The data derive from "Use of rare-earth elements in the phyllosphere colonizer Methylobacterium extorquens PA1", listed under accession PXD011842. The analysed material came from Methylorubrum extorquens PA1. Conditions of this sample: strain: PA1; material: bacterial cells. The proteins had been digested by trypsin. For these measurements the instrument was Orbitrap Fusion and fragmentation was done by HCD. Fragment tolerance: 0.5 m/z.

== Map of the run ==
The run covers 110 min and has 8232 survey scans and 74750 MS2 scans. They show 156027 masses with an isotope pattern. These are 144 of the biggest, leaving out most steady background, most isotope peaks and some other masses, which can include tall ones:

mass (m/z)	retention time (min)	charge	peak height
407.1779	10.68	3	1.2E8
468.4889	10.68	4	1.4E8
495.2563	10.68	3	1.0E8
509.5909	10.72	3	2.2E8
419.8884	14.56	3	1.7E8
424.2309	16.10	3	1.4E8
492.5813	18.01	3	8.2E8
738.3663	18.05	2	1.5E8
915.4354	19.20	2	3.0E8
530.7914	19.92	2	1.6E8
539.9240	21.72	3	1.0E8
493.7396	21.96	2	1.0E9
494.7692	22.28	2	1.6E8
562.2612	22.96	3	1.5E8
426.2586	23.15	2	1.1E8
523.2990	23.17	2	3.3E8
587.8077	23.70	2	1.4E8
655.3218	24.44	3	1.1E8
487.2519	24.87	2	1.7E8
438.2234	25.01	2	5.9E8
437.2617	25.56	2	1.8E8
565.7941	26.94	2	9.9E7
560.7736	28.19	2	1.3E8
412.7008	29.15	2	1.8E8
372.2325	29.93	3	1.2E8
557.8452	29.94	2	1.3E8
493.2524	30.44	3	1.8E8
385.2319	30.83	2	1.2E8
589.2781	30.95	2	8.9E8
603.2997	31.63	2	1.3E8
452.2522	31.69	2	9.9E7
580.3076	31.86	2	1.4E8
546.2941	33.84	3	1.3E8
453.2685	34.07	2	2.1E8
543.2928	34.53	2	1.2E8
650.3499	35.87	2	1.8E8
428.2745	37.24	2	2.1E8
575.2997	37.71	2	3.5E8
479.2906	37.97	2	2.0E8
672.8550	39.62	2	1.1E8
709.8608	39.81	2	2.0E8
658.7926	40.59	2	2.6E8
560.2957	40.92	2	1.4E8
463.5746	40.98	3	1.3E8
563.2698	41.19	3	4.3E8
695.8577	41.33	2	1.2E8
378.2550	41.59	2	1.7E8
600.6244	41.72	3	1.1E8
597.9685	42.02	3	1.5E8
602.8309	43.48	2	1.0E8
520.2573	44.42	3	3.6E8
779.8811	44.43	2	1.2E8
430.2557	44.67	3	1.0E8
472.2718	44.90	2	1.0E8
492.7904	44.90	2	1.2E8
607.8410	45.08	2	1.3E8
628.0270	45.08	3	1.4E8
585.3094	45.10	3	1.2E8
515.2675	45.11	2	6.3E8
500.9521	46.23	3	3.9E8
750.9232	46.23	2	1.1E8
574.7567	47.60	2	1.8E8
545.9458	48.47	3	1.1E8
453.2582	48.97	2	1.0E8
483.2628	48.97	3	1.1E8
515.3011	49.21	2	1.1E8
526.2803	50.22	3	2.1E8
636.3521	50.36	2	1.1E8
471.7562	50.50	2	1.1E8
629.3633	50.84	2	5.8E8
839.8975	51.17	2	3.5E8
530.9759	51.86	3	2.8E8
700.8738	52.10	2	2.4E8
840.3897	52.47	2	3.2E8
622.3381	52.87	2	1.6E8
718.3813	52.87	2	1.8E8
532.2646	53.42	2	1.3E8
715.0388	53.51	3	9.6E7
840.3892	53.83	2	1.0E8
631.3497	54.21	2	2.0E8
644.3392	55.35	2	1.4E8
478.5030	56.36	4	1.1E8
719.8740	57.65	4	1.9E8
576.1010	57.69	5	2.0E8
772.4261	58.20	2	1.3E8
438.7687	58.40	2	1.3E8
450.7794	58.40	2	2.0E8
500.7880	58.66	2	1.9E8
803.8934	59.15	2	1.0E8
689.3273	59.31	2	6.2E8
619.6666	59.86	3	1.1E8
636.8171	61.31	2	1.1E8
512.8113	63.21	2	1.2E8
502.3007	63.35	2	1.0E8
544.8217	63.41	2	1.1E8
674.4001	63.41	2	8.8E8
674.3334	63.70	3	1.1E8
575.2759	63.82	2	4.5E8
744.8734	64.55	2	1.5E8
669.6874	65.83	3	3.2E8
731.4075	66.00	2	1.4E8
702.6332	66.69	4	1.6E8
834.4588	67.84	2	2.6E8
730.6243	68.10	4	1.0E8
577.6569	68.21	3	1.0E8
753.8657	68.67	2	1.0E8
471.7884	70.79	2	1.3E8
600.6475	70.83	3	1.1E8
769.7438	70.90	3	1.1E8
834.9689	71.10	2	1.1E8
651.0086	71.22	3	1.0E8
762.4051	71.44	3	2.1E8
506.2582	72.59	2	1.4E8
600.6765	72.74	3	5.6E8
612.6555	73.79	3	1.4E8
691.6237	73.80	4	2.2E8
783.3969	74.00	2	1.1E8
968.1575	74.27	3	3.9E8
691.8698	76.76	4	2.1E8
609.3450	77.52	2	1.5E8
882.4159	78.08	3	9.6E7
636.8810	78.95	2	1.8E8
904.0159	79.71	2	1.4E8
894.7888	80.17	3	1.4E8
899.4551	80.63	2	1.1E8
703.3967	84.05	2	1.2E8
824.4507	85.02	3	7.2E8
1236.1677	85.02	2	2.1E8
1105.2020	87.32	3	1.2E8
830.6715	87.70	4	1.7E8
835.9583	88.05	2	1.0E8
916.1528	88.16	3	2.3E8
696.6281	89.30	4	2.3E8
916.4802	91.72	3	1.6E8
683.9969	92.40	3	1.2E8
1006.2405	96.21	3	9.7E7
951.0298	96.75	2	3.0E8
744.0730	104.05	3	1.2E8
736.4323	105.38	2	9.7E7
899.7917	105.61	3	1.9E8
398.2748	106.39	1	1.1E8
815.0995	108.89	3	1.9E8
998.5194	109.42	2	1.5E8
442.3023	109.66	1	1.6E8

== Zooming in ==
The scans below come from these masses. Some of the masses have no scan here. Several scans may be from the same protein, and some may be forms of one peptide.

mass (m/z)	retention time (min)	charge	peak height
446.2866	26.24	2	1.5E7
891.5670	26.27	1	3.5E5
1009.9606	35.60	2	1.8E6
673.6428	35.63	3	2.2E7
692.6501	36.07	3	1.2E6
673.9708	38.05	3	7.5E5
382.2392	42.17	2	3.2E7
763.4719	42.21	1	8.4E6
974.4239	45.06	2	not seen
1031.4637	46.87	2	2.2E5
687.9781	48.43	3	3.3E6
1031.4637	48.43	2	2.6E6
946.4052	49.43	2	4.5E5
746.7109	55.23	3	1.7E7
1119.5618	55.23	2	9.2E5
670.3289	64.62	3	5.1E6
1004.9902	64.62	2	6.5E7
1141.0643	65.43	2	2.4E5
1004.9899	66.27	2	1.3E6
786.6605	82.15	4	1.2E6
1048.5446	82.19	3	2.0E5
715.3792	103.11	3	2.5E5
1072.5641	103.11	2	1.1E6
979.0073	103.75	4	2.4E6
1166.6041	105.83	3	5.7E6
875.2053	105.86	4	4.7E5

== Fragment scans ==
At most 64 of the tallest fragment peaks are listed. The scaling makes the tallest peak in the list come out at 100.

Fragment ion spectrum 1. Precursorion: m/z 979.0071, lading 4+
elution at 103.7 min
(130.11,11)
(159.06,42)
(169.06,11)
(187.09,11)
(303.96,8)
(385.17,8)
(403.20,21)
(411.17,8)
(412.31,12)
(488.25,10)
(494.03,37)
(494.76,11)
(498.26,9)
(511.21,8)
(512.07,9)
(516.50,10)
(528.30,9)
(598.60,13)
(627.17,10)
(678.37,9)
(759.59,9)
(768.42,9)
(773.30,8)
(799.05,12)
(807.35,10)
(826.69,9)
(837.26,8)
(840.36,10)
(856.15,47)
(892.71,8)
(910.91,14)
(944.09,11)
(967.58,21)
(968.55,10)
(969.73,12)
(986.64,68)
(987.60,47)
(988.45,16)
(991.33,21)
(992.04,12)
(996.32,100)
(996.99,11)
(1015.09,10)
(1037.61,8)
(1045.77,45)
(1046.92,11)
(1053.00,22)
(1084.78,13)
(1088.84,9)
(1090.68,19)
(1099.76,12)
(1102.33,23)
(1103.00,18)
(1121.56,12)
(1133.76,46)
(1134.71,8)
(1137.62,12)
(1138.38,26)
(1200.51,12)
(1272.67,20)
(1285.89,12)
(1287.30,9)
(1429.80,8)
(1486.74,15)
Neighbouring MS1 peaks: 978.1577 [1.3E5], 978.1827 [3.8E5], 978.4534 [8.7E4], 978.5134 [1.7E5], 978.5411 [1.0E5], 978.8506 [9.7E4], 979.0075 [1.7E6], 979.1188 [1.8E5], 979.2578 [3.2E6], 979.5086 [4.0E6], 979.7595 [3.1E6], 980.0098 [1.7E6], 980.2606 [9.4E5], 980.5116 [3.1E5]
First choice: VSESIEINAPADKVWAIVGNFQDGSWIPVVEKTEGK (prob. 0.99)
Protein: MxaD family protein (TK0001_4135, A0A2N9ATS0, Methylorubrum extorquens)
Ions assigned: 130.11 [y(1)-NH3], 159.06 [imm. W], 187.09 [b(2)], 385.17 [b(4)-H2O], 403.20 [b(4)], 494.03 [y(9)++], 498.26 [b(5)-H2O], 516.50 [b(5)], 837.26 [y(15)++], 856.15 [b(16)++], 967.58 [y(17)++], 986.64 [y(9)], 987.60 [y(9) iso1], 996.32 [y(18)++], 1045.77 [y(19)++], 1053.00 [y(29)+++], 1090.68 [y(30)+++], 1099.76 [y(10)], 1102.33 [y(20)++], 1121.56 [b(21)++], 1137.62 [y(21)++], 1285.89 [y(11)], 1429.80 [y(13)]

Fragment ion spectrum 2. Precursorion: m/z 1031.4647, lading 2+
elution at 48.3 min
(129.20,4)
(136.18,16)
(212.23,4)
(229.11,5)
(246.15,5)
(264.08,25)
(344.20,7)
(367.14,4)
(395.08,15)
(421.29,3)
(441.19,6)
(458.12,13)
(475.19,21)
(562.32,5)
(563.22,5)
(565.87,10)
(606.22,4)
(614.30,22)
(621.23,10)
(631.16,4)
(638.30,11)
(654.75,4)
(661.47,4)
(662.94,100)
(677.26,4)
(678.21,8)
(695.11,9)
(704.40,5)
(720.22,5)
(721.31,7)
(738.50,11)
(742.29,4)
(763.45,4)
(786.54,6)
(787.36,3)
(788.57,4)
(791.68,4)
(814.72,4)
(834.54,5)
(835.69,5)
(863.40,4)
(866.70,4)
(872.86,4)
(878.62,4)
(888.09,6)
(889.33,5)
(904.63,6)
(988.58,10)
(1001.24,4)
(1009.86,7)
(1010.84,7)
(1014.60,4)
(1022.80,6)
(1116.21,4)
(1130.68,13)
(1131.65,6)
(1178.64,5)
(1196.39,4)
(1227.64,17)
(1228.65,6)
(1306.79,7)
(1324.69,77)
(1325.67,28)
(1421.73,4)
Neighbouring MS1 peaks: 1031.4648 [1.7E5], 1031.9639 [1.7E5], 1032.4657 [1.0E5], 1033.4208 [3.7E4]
First choice: (carb)-GYMNNDPPPELNDEASKK (prob. 0.85)
Protein: MxaD family protein (TK0001_4135, A0A2N9ATS0, Methylorubrum extorquens)
Ions assigned: 129.20 [y(1)-H2O], 136.18 [imm. Y], 246.15 [b(2)-H2O], 264.08 [b(2)], 344.20 [y(3)-H2O], 367.14 [a(3)], 395.08 [b(3)], 562.32 [y(5)], 565.87 [y(10)++], 606.22 [b(5)-NH3], 614.30 [y(11)++], 662.94 [y(12)++], 677.26 [y(6)], 720.22 [b(6)-H2O], 721.31 [b(6)-NH3], 738.50 [b(6)], 834.54 [y(15)++], 904.63 [y(8)], 1130.68 [y(10)], 1131.65 [y(10) iso1], 1227.64 [y(11)], 1228.65 [y(11) iso1], 1306.79 [y(12)-H2O], 1324.69 [y(12)], 1325.67 [y(12) iso1], 1421.73 [y(13)-H2O]

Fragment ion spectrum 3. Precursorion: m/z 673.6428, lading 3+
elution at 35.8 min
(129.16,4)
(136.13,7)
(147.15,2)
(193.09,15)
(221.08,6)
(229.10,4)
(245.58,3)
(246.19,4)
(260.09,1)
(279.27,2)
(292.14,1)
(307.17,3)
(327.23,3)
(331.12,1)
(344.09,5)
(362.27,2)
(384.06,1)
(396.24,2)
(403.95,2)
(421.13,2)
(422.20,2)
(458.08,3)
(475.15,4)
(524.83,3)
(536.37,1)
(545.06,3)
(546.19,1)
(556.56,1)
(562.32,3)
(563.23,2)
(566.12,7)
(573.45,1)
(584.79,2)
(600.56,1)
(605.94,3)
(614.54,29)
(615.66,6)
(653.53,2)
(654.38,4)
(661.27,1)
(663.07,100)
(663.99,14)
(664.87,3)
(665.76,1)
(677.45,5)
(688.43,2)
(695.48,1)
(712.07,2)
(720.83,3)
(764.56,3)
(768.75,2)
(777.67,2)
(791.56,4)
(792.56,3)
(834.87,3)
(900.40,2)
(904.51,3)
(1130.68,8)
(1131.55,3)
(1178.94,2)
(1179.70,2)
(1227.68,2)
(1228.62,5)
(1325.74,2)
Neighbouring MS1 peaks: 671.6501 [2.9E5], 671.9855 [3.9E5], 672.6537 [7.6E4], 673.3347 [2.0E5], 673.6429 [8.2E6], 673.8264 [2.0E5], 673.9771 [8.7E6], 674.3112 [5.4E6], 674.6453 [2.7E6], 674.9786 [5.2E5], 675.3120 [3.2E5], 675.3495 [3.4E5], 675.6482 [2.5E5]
Against scan 2, this peptide measures about 43.01 Da lighter. The peaks in common include that scan's y(6), y(8), y(10), y(10)++, y(11), y(11)++ and y(12)++. Moved by the same mass: scan 2's b(2) to 221.08.
First choice: GYMNNDPPPELNDEASKK (prob. 0.99)
Protein: MxaD family protein (TK0001_4135, A0A2N9ATS0, Methylorubrum extorquens)
Ions assigned: 129.16 [y(1)-H2O], 136.13 [imm. Y], 193.09 [a(2)], 221.08 [b(2)], 396.24 [y(7)++], 566.12 [y(10)++], 614.54 [y(11)++], 663.07 [y(12)++], 677.45 [y(6)], 791.56 [y(7)], 904.51 [y(8)], 1130.68 [y(10)], 1131.55 [y(10) iso1], 1227.68 [y(11)], 1228.62 [b(11)]

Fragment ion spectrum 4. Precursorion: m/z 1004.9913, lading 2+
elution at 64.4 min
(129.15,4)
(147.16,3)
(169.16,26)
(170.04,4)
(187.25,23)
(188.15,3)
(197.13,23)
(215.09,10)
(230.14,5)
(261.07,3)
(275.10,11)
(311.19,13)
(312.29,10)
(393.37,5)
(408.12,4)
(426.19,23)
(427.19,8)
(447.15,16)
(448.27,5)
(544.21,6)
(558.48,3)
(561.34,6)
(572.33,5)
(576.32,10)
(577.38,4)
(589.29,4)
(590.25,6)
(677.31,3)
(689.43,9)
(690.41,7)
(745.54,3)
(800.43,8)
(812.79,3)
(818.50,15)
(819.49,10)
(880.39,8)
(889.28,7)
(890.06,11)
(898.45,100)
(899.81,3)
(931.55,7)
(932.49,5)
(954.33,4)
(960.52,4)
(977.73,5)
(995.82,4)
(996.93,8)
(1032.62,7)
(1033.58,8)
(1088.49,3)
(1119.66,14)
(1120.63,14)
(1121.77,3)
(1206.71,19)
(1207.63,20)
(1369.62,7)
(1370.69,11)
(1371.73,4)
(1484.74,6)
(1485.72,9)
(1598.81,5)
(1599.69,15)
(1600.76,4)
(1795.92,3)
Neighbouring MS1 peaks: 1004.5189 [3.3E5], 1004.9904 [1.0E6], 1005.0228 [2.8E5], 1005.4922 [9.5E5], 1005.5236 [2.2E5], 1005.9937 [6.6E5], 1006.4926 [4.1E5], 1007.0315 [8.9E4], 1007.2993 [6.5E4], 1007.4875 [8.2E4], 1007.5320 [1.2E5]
First choice: TLPVNDYSSTIELEGDGAK (prob. 0.99)
Protein: MxaD family protein (TK0001_4135, A0A2N9ATS0, Methylorubrum extorquens)
Ions assigned: 129.15 [y(1)-H2O], 147.16 [y(1)], 187.25 [a(2)], 197.13 [b(2)-H2O], 215.09 [b(2)], 275.10 [y(3)], 393.37 [b(4)-H2O], 447.15 [y(5)], 448.27 [y(5) iso1], 558.48 [y(6)-H2O], 576.32 [y(6)], 577.38 [y(6) iso1], 689.43 [y(7)], 800.43 [y(8)-H2O], 818.50 [y(8)], 819.49 [y(8) iso1], 931.55 [y(9)], 960.52 [b(9)-NH3], 977.73 [b(9)], 996.93 [prec-NH3++], 1032.62 [y(10)], 1119.66 [y(11)], 1206.71 [y(12)], 1369.62 [y(13)], 1484.74 [y(14)], 1598.81 [y(15)]

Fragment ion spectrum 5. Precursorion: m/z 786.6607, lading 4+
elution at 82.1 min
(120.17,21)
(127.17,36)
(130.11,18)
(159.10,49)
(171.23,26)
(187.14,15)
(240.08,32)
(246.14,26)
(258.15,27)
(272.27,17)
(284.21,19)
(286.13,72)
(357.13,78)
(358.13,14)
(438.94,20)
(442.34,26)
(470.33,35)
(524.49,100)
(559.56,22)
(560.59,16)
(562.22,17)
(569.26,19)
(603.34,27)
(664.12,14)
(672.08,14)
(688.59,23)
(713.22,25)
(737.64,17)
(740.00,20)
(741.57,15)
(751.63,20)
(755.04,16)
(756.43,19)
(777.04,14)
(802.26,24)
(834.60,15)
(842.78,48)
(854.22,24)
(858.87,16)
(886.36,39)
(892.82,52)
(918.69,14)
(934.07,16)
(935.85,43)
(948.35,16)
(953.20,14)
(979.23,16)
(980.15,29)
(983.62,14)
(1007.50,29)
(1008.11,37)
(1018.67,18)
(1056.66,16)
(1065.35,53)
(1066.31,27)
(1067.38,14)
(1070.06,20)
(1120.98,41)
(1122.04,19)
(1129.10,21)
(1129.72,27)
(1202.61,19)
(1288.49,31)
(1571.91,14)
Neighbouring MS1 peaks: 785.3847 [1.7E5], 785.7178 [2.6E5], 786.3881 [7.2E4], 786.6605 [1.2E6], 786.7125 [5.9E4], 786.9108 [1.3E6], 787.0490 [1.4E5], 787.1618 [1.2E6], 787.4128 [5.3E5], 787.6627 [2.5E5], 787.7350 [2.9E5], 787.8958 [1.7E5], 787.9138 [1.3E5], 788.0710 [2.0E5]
First choice: VWAIVGNFQDGSWIPVVEKTEGKGGNEVK (prob. 0.99)
Protein: MxaD family protein (TK0001_4135, A0A2N9ATS0, Methylorubrum extorquens)
Ions assigned: 120.17 [imm. F], 130.11 [y(1)-NH3], 159.10 [imm. W], 246.14 [y(2)], 258.15 [a(2)], 286.13 [b(2)], 357.13 [b(3)], 470.33 [b(4)], 524.49 [y(15)+++], 562.22 [y(16)+++], 569.26 [b(5)], 603.34 [y(6)], 672.08 [y(19)+++], 737.64 [y(14)++], 777.04 [y(15)-H2O++], 802.26 [y(22)+++], 842.78 [y(16)++], 935.85 [y(17)++], 979.23 [y(18)++], 1007.50 [y(19)++], 1065.35 [y(20)++], 1129.10 [y(21)++], 1202.61 [y(22)++], 1288.49 [y(24)++]

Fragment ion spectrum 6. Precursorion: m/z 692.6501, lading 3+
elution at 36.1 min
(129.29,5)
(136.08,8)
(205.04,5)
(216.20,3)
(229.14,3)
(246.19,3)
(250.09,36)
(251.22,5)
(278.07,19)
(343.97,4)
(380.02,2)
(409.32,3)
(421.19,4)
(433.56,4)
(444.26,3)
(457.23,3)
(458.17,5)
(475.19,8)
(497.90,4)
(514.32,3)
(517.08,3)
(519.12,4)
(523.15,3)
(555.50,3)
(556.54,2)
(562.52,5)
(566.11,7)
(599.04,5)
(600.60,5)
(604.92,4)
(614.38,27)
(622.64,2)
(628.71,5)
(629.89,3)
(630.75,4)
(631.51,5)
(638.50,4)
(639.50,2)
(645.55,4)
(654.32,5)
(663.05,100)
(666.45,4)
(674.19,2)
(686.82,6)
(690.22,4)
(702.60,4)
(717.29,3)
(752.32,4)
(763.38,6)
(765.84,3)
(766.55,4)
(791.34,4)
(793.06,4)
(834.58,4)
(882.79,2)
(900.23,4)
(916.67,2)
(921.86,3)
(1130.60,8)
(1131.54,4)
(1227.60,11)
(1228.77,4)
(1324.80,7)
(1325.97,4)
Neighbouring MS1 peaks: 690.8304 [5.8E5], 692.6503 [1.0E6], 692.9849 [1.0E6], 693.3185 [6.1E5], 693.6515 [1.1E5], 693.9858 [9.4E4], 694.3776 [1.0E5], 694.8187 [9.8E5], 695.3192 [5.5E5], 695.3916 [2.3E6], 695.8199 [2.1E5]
Against scan 3, the neutral mass is about 57.02 Da heavier. Shared peaks include that scan's y(7), y(10), y(10)++, y(11), y(11)++ and y(12)++. Moved by the same mass: that scan's b(2) to 278.07.
First choice: (cam)-GYMNNDPPPELNDEASKK (prob. 0.70)
Protein: MxaD family protein (TK0001_4135, A0A2N9ATS0, Methylorubrum extorquens), if the peptide is right
Ions assigned: 136.08 [imm. Y], 250.09 [a(2)], 278.07 [b(2)], 409.32 [b(3)], 523.15 [b(4)], 562.52 [y(5)], 566.11 [y(10)++], 614.38 [y(11)++], 663.05 [y(12)++], 752.32 [b(6)], 791.34 [y(7)], 834.58 [y(15)++], 900.23 [y(16)++], 1130.60 [y(10)], 1131.54 [y(10) iso1], 1227.60 [y(11)], 1228.77 [y(11) iso1], 1324.80 [y(12)], 1325.97 [y(12) iso1]

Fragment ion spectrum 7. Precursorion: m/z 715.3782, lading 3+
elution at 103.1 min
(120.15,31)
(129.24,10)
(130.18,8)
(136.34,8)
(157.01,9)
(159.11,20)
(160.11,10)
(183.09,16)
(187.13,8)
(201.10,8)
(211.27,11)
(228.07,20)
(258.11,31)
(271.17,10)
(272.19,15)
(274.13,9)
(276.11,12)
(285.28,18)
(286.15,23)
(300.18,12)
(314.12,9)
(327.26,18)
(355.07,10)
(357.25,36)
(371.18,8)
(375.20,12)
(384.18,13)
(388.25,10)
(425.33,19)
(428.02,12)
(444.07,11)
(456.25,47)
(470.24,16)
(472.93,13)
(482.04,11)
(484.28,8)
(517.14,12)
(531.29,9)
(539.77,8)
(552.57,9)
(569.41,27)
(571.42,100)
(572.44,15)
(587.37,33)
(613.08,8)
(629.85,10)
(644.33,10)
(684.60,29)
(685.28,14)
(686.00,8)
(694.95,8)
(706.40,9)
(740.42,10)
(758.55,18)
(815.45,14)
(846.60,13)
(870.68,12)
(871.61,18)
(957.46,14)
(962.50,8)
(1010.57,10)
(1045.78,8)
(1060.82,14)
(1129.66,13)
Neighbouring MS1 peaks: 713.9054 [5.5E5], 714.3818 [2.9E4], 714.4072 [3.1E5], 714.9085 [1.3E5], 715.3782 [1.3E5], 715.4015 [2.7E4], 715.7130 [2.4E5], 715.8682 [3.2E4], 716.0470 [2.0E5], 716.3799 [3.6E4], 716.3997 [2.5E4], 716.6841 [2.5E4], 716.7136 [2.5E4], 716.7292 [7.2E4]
Relative to scan 5, the neutral mass is about 999.50 Da lighter. Recurring here: that scan's b(2), b(3), b(4) and b(5).
First choice: VWAIVGNFQDGSWIPVVEK (prob. 0.99)
Protein: MxaD family protein (TK0001_4135, A0A2N9ATS0, Methylorubrum extorquens)
Ions assigned: 120.15 [imm. F], 129.24 [y(1)-H2O], 159.11 [imm. W], 258.11 [a(2)], 276.11 [y(2)], 286.15 [b(2)], 357.25 [b(3)], 375.20 [y(3)], 456.25 [y(4)-H2O], 470.24 [b(4)], 569.41 [b(5)], 571.42 [y(5)], 572.44 [y(5) iso1], 684.60 [y(6)], 740.42 [b(7)], 870.68 [y(7)], 957.46 [y(8)], 1129.66 [y(10)]

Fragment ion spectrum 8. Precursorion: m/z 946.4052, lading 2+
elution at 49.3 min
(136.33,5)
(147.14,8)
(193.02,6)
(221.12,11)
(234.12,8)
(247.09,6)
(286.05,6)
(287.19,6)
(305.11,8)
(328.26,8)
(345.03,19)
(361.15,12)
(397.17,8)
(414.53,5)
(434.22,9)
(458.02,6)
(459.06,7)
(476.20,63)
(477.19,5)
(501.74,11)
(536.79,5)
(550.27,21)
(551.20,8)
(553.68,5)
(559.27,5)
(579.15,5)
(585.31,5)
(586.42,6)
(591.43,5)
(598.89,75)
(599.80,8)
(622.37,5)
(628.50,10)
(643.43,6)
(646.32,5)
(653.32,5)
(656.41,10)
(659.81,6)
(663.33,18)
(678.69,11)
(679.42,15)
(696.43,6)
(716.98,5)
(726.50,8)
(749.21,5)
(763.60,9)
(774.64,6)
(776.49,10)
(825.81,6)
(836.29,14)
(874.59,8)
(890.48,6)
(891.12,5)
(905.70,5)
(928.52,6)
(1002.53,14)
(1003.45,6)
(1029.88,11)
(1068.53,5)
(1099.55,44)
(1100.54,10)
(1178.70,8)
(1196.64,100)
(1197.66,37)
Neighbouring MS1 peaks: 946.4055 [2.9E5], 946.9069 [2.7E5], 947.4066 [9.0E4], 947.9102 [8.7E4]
First choice: GYMN(deam)NDPPPELNDEASK (prob. 0.60) / GYMNN(deam)DPPPELNDEASK (prob. 0.40)
Localization is not certain.
Protein: MxaD family protein (TK0001_4135, A0A2N9ATS0, Methylorubrum extorquens)
Ions assigned for the leading candidate: 147.14 [y(1)], 221.12 [b(2)], 234.12 [y(2)], 305.11 [y(3)], 434.22 [y(4)], 501.74 [y(9)++], 550.27 [y(10)++], 598.89 [y(11)++], 646.32 [y(6)-NH3], 656.41 [y(12)++], 663.33 [y(6)], 776.49 [y(7)], 836.29 [y(15)++], 890.48 [b(8)], 1002.53 [y(9)], 1003.45 [y(9) iso1], 1099.55 [y(10)], 1100.54 [y(10) iso1], 1196.64 [y(11)], 1197.66 [y(11) iso1]

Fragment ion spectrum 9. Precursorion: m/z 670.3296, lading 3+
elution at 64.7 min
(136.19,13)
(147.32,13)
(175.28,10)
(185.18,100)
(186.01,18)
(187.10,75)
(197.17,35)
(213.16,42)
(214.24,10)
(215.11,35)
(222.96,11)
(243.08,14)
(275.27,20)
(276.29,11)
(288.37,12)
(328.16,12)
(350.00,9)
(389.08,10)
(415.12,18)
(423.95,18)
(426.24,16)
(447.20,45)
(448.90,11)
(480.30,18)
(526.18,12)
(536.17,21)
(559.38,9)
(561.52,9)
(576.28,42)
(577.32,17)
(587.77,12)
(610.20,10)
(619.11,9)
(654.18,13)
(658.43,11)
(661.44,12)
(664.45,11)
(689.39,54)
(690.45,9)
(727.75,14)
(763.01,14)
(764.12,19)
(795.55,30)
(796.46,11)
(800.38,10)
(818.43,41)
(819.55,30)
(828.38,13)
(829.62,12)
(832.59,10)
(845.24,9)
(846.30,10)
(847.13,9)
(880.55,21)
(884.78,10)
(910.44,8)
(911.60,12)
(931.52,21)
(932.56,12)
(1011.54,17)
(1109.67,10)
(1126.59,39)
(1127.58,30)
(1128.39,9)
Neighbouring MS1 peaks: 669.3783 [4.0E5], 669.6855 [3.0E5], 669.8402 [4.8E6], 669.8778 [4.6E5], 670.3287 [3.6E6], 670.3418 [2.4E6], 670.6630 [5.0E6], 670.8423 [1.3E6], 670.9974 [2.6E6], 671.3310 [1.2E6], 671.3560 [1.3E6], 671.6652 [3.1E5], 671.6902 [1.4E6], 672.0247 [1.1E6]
The same neutral mass as scan 4, at another charge and at about the same time. Recurring here: that scan's b(2), y(3), y(5), y(6), y(7), y(8) and y(9).
First choice: TLPVNDYSSTIELEGDGAK (prob. 0.90)
Protein: MxaD family protein (TK0001_4135, A0A2N9ATS0, Methylorubrum extorquens)
Ions assigned: 136.19 [imm. Y], 187.10 [a(2)], 197.17 [b(2)-H2O], 215.11 [b(2)], 275.27 [y(3)], 447.20 [y(5)], 480.30 [b(9)-H2O++], 576.28 [y(6)], 577.32 [y(6) iso1], 664.45 [prec-H2O+++], 689.39 [y(7)], 690.45 [y(7) iso1], 818.43 [y(8)], 931.52 [y(9)], 932.56 [y(9) iso1]

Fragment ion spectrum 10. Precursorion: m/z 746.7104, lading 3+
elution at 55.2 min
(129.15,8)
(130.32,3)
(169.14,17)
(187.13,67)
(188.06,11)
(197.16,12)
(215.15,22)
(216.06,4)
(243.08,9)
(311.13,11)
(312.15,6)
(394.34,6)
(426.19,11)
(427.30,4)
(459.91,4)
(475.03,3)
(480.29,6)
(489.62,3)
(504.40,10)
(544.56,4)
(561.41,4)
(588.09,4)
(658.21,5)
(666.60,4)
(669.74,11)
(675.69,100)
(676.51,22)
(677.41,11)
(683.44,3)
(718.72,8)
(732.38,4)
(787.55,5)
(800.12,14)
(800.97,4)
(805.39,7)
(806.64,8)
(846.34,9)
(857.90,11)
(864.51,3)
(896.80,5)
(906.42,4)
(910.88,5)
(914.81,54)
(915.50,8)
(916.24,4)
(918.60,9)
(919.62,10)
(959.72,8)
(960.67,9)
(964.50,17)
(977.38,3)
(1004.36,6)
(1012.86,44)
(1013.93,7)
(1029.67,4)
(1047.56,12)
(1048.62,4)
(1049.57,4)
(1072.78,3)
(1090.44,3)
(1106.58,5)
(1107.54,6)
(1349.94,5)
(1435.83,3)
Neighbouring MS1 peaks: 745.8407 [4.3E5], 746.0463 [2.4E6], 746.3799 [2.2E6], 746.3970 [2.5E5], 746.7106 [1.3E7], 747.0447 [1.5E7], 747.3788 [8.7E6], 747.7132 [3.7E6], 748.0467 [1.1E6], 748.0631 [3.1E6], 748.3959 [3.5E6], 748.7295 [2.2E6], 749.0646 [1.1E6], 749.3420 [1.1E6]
Against scan 4, the neutral mass is about 229.14 Da heavier. Shared peaks include scan 4's b(2) and b(9). Moved by the same mass: that scan's y(3) to 504.40 (y(5) here), y(6) to 805.39 (y(8) here), y(7) to 918.60 (y(9) here), y(8) to 1047.56 (y(10) here), y(12) to 1435.83 (y(14) here).
First choice: TLPVNDYSSTIELEGDGAKTK (prob. 0.99)
Protein: MxaD family protein (TK0001_4135, A0A2N9ATS0, Methylorubrum extorquens)
Ions assigned: 129.15 [y(1)-H2O], 187.13 [a(2)], 197.16 [b(2)-H2O], 215.15 [b(2)], 459.91 [y(9)++], 504.40 [y(5)], 669.74 [y(19)-H2O+++ or y(19)-NH3+++], 675.69 [y(19)+++], 718.72 [y(14)++], 787.55 [y(8)-H2O], 800.12 [y(15)++], 805.39 [y(8)], 857.90 [y(16)++], 914.81 [y(17)++], 918.60 [y(9)], 977.38 [b(9)], 1012.86 [y(19)++], 1029.67 [y(10)-H2O], 1047.56 [y(10)], 1048.62 [y(10) iso1], 1435.83 [y(14)]

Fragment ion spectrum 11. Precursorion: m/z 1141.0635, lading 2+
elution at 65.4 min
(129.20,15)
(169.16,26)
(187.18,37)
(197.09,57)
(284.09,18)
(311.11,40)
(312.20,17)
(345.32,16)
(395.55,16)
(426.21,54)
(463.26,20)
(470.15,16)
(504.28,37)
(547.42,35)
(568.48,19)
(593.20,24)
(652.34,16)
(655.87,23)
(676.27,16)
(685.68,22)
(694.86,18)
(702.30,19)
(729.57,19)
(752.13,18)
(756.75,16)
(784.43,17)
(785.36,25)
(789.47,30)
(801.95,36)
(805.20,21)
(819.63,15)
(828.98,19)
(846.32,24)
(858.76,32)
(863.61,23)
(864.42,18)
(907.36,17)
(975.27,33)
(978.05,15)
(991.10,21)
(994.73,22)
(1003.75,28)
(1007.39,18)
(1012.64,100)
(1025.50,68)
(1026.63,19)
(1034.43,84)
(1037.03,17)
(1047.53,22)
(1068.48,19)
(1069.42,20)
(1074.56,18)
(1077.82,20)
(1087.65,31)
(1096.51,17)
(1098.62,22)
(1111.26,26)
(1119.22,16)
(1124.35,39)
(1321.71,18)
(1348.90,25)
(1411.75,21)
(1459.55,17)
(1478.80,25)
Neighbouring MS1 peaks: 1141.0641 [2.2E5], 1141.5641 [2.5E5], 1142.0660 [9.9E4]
First choice: unidentified

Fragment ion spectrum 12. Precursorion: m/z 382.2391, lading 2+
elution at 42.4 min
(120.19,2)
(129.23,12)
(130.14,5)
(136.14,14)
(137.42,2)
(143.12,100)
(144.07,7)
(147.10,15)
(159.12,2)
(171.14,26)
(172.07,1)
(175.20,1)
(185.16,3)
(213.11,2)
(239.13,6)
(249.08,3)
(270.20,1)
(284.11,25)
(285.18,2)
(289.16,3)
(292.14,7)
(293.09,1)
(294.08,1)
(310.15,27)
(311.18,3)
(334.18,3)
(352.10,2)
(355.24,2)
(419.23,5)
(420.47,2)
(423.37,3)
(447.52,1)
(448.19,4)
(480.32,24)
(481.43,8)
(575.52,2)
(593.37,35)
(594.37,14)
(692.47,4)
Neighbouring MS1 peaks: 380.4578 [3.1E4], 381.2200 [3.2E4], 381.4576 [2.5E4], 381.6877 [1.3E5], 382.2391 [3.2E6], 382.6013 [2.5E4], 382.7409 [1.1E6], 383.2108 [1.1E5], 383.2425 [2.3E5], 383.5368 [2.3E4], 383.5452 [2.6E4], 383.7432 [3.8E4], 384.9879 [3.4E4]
First choice: AVLGLYK (prob. 0.99)
Protein: MxaD family protein (TK0001_4135, A0A2N9ATS0, Methylorubrum extorquens)
Ions assigned: 129.23 [y(1)-H2O], 136.14 [imm. Y], 143.12 [a(2)], 147.10 [y(1)], 171.14 [b(2)], 284.11 [b(3)], 292.14 [y(2)-H2O], 310.15 [y(2)], 423.37 [y(3)], 480.32 [y(4)], 481.43 [y(4) iso1], 593.37 [y(5)], 594.37 [y(5) iso1], 692.47 [y(6)]

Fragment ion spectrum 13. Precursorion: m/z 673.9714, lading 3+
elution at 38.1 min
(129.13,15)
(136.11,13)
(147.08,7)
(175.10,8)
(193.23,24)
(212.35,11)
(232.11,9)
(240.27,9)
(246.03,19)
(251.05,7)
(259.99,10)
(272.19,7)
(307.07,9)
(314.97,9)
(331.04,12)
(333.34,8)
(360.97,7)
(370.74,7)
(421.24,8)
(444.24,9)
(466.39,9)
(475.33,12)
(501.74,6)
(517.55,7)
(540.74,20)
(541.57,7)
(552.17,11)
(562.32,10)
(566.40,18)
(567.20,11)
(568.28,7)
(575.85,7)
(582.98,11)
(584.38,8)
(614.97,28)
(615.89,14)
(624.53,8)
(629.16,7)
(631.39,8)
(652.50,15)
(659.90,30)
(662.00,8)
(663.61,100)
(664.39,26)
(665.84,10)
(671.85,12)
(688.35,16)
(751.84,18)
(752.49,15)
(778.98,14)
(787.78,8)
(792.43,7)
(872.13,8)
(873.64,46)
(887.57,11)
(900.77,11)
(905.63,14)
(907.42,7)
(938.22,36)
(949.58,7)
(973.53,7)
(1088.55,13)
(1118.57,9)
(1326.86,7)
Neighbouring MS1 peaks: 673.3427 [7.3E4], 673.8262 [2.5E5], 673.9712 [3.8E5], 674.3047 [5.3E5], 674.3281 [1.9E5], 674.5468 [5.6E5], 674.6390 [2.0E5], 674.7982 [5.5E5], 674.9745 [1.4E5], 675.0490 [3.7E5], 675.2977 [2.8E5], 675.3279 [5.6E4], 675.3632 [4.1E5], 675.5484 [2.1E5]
First choice: GYMNNDPPPELN(deam)DEASKK (prob. 0.95)
Protein: MxaD family protein (TK0001_4135, A0A2N9ATS0, Methylorubrum extorquens)
Ions assigned: 129.13 [y(1)-H2O], 136.11 [imm. Y], 147.08 [y(1)], 193.23 [a(2)], 466.39 [b(4)], 552.17 [a(5)], 562.32 [y(5)], 566.40 [y(10)++], 614.97 [y(11)++ or b(11)++], 663.61 [y(12)++], 873.64 [b(16)++], 900.77 [y(16)++], 905.63 [y(8)]

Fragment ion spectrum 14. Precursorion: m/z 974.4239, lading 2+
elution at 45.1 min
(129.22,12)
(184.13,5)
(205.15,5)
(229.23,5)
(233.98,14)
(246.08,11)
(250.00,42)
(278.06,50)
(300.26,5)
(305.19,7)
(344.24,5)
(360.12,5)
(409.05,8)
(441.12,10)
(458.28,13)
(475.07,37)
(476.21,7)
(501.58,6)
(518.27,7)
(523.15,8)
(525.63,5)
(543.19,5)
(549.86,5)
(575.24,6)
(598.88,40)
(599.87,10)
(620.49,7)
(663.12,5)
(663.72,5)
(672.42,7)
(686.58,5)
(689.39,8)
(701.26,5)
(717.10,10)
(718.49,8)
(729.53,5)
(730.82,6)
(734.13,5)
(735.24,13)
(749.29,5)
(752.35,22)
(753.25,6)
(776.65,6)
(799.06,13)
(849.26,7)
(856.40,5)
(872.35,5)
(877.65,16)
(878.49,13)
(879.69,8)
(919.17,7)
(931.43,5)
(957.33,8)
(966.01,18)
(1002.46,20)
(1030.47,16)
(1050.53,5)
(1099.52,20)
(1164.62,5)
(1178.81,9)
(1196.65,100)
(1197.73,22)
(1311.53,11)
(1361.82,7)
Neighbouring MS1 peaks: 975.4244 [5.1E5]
First choice: (cam)-GYMNNDPPPELNDEASK (prob. 0.60)
Protein: MxaD family protein (TK0001_4135, A0A2N9ATS0, Methylorubrum extorquens), if the peptide is right
Ions assigned: 129.22 [y(1)-H2O], 233.98 [y(2)], 250.00 [a(2)], 278.06 [b(2)], 305.19 [y(3)], 409.05 [b(3)], 523.15 [b(4)], 598.88 [y(11)++], 663.12 [y(6)], 734.13 [b(6)-H2O], 735.24 [b(6)-NH3], 752.35 [b(6)], 753.25 [b(6) iso1], 849.26 [b(7)], 1002.46 [y(9)], 1099.52 [y(10)], 1196.65 [y(11)], 1197.73 [y(11) iso1], 1311.53 [y(12)]

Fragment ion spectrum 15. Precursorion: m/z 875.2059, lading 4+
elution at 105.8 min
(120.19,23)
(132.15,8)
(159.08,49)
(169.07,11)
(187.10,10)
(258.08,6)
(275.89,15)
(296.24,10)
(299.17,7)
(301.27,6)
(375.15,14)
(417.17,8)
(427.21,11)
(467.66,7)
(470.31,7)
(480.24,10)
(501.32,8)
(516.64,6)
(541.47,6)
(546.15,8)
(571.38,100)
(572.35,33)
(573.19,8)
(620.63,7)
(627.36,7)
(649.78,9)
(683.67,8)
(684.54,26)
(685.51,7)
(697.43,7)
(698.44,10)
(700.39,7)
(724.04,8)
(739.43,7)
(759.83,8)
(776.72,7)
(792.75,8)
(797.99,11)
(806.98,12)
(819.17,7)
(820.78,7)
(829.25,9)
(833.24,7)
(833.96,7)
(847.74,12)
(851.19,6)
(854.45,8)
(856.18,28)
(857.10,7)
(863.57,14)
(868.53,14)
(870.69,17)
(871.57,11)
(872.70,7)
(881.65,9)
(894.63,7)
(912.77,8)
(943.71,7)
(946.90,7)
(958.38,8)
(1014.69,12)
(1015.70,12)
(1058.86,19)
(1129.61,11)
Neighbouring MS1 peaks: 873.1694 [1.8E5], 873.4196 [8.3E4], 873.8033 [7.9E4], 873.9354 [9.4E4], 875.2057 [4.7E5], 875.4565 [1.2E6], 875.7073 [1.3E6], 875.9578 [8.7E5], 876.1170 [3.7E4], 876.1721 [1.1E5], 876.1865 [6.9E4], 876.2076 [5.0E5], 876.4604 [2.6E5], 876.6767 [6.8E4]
Relative to scan 1, this peptide measures about 415.20 Da lighter. The peaks in common include scan 1's b(2) and b(16)++. Shifted by that mass, divided by the ion's charge: that scan's y(9) to 571.38 (y(5) here), y(10) to 684.54 (y(6) here), y(13) to 1014.69 (y(9) here), y(17)++ to 759.83 (y(13)++ here), y(20)++ to 894.63 (y(16)++ here).
First choice: VSESIEINAPADKVWAIVGNFQDGSWIPVVEK (prob. 0.90)
Protein: MxaD family protein (TK0001_4135, A0A2N9ATS0, Methylorubrum extorquens)
Ions assigned: 120.19 [imm. F], 159.08 [imm. W], 169.07 [b(2)-H2O], 187.10 [b(2)], 258.08 [y(2)-H2O], 375.15 [y(3)], 571.38 [y(5)], 572.35 [y(5) iso1], 627.36 [b(6)-H2O], 684.54 [y(6)], 685.51 [y(6) iso1], 759.83 [y(13)++], 854.45 [b(8)-H2O], 856.18 [b(16)++], 894.63 [y(16)++], 912.77 [b(17)++], 1014.69 [y(9)], 1129.61 [y(10)]

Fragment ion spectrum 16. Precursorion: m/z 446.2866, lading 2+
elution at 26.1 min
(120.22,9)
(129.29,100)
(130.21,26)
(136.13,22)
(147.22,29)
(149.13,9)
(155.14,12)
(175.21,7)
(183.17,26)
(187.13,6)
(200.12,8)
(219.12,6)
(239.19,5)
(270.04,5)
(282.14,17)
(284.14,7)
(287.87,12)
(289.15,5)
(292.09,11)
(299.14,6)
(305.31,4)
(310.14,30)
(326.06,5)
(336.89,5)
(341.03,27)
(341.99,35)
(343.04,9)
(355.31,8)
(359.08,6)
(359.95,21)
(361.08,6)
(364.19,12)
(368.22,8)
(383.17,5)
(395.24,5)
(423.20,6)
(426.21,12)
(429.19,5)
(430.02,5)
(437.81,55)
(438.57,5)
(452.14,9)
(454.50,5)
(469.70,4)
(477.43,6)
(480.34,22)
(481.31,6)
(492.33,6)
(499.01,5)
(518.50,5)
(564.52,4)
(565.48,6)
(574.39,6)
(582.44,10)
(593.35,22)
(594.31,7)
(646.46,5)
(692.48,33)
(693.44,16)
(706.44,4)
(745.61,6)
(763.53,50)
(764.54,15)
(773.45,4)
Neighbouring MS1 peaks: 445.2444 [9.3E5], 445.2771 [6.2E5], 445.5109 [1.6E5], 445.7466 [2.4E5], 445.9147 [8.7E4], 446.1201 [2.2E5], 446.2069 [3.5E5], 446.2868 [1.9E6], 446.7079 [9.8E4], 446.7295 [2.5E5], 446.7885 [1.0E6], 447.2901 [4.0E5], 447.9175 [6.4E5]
Against scan 12, the neutral mass is about 128.10 Da heavier. Recurring here: that scan's y(1), y(2), y(3), y(4), y(5) and y(6).
First choice: KAVLGLYK (prob. 0.99)
Protein: MxaD family protein (TK0001_4135, A0A2N9ATS0, Methylorubrum extorquens)
Ions assigned: 136.13 [imm. Y], 147.22 [y(1)], 183.17 [b(2)-NH3], 200.12 [b(2)], 282.14 [b(3)-NH3], 310.14 [y(2)], 395.24 [b(4)-NH3], 423.20 [y(3)], 480.34 [y(4)], 481.31 [y(4) iso1], 564.52 [b(6)-H2O], 565.48 [b(6)-NH3], 582.44 [b(6)], 593.35 [y(5)], 594.31 [y(5) iso1], 692.48 [y(6)], 693.44 [y(6) iso1], 763.53 [y(7)], 764.54 [y(7) iso1]

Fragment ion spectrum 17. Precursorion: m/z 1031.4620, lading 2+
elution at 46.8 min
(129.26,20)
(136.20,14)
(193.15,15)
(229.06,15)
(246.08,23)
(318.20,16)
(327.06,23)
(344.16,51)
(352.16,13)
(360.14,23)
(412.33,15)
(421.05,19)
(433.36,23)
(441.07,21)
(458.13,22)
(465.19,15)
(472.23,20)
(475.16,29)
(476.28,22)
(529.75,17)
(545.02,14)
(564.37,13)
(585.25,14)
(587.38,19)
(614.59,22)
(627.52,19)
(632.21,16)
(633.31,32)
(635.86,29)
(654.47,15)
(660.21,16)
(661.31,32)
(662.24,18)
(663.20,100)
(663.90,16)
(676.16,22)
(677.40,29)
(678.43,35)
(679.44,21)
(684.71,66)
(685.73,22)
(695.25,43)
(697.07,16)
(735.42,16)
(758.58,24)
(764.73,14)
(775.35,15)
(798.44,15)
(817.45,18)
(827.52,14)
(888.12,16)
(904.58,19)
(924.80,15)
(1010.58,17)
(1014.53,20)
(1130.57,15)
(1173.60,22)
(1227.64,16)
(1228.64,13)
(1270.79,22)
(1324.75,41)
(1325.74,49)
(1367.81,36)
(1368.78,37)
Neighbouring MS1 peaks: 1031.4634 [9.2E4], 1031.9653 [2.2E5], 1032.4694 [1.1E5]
First choice: GYMNNDPPPELNDEASK(carb)K (prob. 0.30) / GYMNNDPPPELNDEASKK(carb) (prob. 0.10)
Localization is not certain.
Protein: MxaD family protein (TK0001_4135, A0A2N9ATS0, Methylorubrum extorquens), if the peptide is right
Ions assigned for the leading candidate: 129.26 [y(1)-H2O], 136.20 [imm. Y], 193.15 [a(2)], 318.20 [y(2)], 352.16 [b(3)], 587.38 [y(5)-H2O or y(10)++], 635.86 [y(11)++], 677.40 [b(6)-H2O], 678.43 [b(6)-NH3], 684.71 [y(12)++], 695.25 [b(6)], 775.35 [b(7)-NH3], 817.45 [y(7)-NH3], 1173.60 [y(10)], 1270.79 [y(11)], 1324.75 [b(12)-H2O], 1367.81 [y(12)], 1368.78 [y(12) iso1]

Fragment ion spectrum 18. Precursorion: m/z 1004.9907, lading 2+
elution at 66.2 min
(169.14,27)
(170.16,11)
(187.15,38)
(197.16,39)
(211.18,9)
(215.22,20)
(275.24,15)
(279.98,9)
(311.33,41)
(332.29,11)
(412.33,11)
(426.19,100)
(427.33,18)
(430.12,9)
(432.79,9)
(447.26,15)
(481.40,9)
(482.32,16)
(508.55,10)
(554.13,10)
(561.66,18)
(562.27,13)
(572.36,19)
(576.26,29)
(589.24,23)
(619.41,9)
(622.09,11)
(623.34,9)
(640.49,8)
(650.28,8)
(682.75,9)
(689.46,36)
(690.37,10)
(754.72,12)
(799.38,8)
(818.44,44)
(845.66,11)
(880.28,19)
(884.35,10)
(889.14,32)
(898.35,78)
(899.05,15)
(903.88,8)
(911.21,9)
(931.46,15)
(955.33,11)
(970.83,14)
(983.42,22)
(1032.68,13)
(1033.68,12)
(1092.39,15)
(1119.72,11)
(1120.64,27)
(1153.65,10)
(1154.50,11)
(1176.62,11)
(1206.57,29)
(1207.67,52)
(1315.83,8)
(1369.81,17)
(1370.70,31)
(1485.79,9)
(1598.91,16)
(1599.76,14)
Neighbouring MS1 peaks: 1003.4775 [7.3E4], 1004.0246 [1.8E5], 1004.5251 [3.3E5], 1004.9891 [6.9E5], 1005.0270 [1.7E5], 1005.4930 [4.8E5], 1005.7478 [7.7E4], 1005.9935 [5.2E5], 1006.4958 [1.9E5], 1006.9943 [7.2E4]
Same neutral mass as scan 9, at another charge. Shared peaks include that scan's b(2), y(3), y(5), y(6), y(7), y(8) and y(9).
First choice: TLPVNDYSSTIELEGDGAK (prob. 0.99)
Protein: MxaD family protein (TK0001_4135, A0A2N9ATS0, Methylorubrum extorquens)
Ions assigned: 187.15 [a(2)], 197.16 [b(2)-H2O], 215.22 [b(2)], 275.24 [y(3)], 447.26 [y(5)], 576.26 [y(6)], 623.34 [b(6)-NH3], 640.49 [b(6)], 689.46 [y(7)], 690.37 [y(7) iso1], 818.44 [y(8)], 889.14 [y(17)-H2O++], 898.35 [y(17)++], 931.46 [y(9)], 1032.68 [y(10)], 1119.72 [y(11)], 1206.57 [y(12)], 1369.81 [y(13)], 1598.91 [y(15)], 1599.76 [y(15) iso1]

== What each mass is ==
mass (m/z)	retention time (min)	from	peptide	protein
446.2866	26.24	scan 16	KAVLGLYK	MxaD family protein (A0A2N9ATS0)
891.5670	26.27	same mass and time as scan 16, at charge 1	KAVLGLYK	MxaD family protein (A0A2N9ATS0)
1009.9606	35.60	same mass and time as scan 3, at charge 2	GYMNNDPPPELNDEASKK	MxaD family protein (A0A2N9ATS0)
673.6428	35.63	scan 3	GYMNNDPPPELNDEASKK	MxaD family protein (A0A2N9ATS0)
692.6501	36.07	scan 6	(cam)-GYMNNDPPPELNDEASKK (uncertain)	MxaD family protein (A0A2N9ATS0), if the peptide is right
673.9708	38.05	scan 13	GYMNNDPPPELN(deam)DEASKK	MxaD family protein (A0A2N9ATS0)
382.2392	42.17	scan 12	AVLGLYK	MxaD family protein (A0A2N9ATS0)
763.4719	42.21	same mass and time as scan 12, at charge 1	AVLGLYK	MxaD family protein (A0A2N9ATS0)
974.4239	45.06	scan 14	(cam)-GYMNNDPPPELNDEASK (uncertain)	MxaD family protein (A0A2N9ATS0), if the peptide is right
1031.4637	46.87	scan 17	GYMNNDPPPELNDEASK(carb)K (only a guess)	MxaD family protein (A0A2N9ATS0), if the peptide is right
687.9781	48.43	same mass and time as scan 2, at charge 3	(carb)-GYMNNDPPPELNDEASKK	MxaD family protein (A0A2N9ATS0)
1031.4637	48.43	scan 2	(carb)-GYMNNDPPPELNDEASKK	MxaD family protein (A0A2N9ATS0)
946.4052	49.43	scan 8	GYMN(deam)NDPPPELNDEASK (site uncertain)	MxaD family protein (A0A2N9ATS0)
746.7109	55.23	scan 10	TLPVNDYSSTIELEGDGAKTK	MxaD family protein (A0A2N9ATS0)
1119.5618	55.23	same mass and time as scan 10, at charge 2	TLPVNDYSSTIELEGDGAKTK	MxaD family protein (A0A2N9ATS0)
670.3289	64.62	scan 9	TLPVNDYSSTIELEGDGAK	MxaD family protein (A0A2N9ATS0)
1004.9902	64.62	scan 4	TLPVNDYSSTIELEGDGAK	MxaD family protein (A0A2N9ATS0)
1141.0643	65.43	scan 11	unknown	-
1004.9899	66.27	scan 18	TLPVNDYSSTIELEGDGAK	MxaD family protein (A0A2N9ATS0)
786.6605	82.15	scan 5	VWAIVGNFQDGSWIPVVEKTEGKGGNEVK	MxaD family protein (A0A2N9ATS0)
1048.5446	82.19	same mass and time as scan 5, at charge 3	VWAIVGNFQDGSWIPVVEKTEGKGGNEVK	MxaD family protein (A0A2N9ATS0)
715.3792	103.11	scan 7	VWAIVGNFQDGSWIPVVEK	MxaD family protein (A0A2N9ATS0)
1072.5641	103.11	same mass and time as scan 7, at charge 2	VWAIVGNFQDGSWIPVVEK	MxaD family protein (A0A2N9ATS0)
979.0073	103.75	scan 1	VSESIEINAPADKVWAIVGNFQDGSWIPVVEKTEGK	MxaD family protein (A0A2N9ATS0)
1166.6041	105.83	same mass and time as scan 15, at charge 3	VSESIEINAPADKVWAIVGNFQDGSWIPVVEK	MxaD family protein (A0A2N9ATS0)
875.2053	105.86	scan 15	VSESIEINAPADKVWAIVGNFQDGSWIPVVEK	MxaD family protein (A0A2N9ATS0)

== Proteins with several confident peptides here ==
- Scans 1, 2, 3, 4, 5, 7, 8, 9, 10, 12, 13, 15, 16 and 18: 10 peptides of MxaD family protein (TK0001_4135, A0A2N9ATS0, Methylorubrum extorquens). These scans cover residues 40-81, 119-139 and 149-173 of its 187 residues. Scans 6, 14 and 17 may belong here too.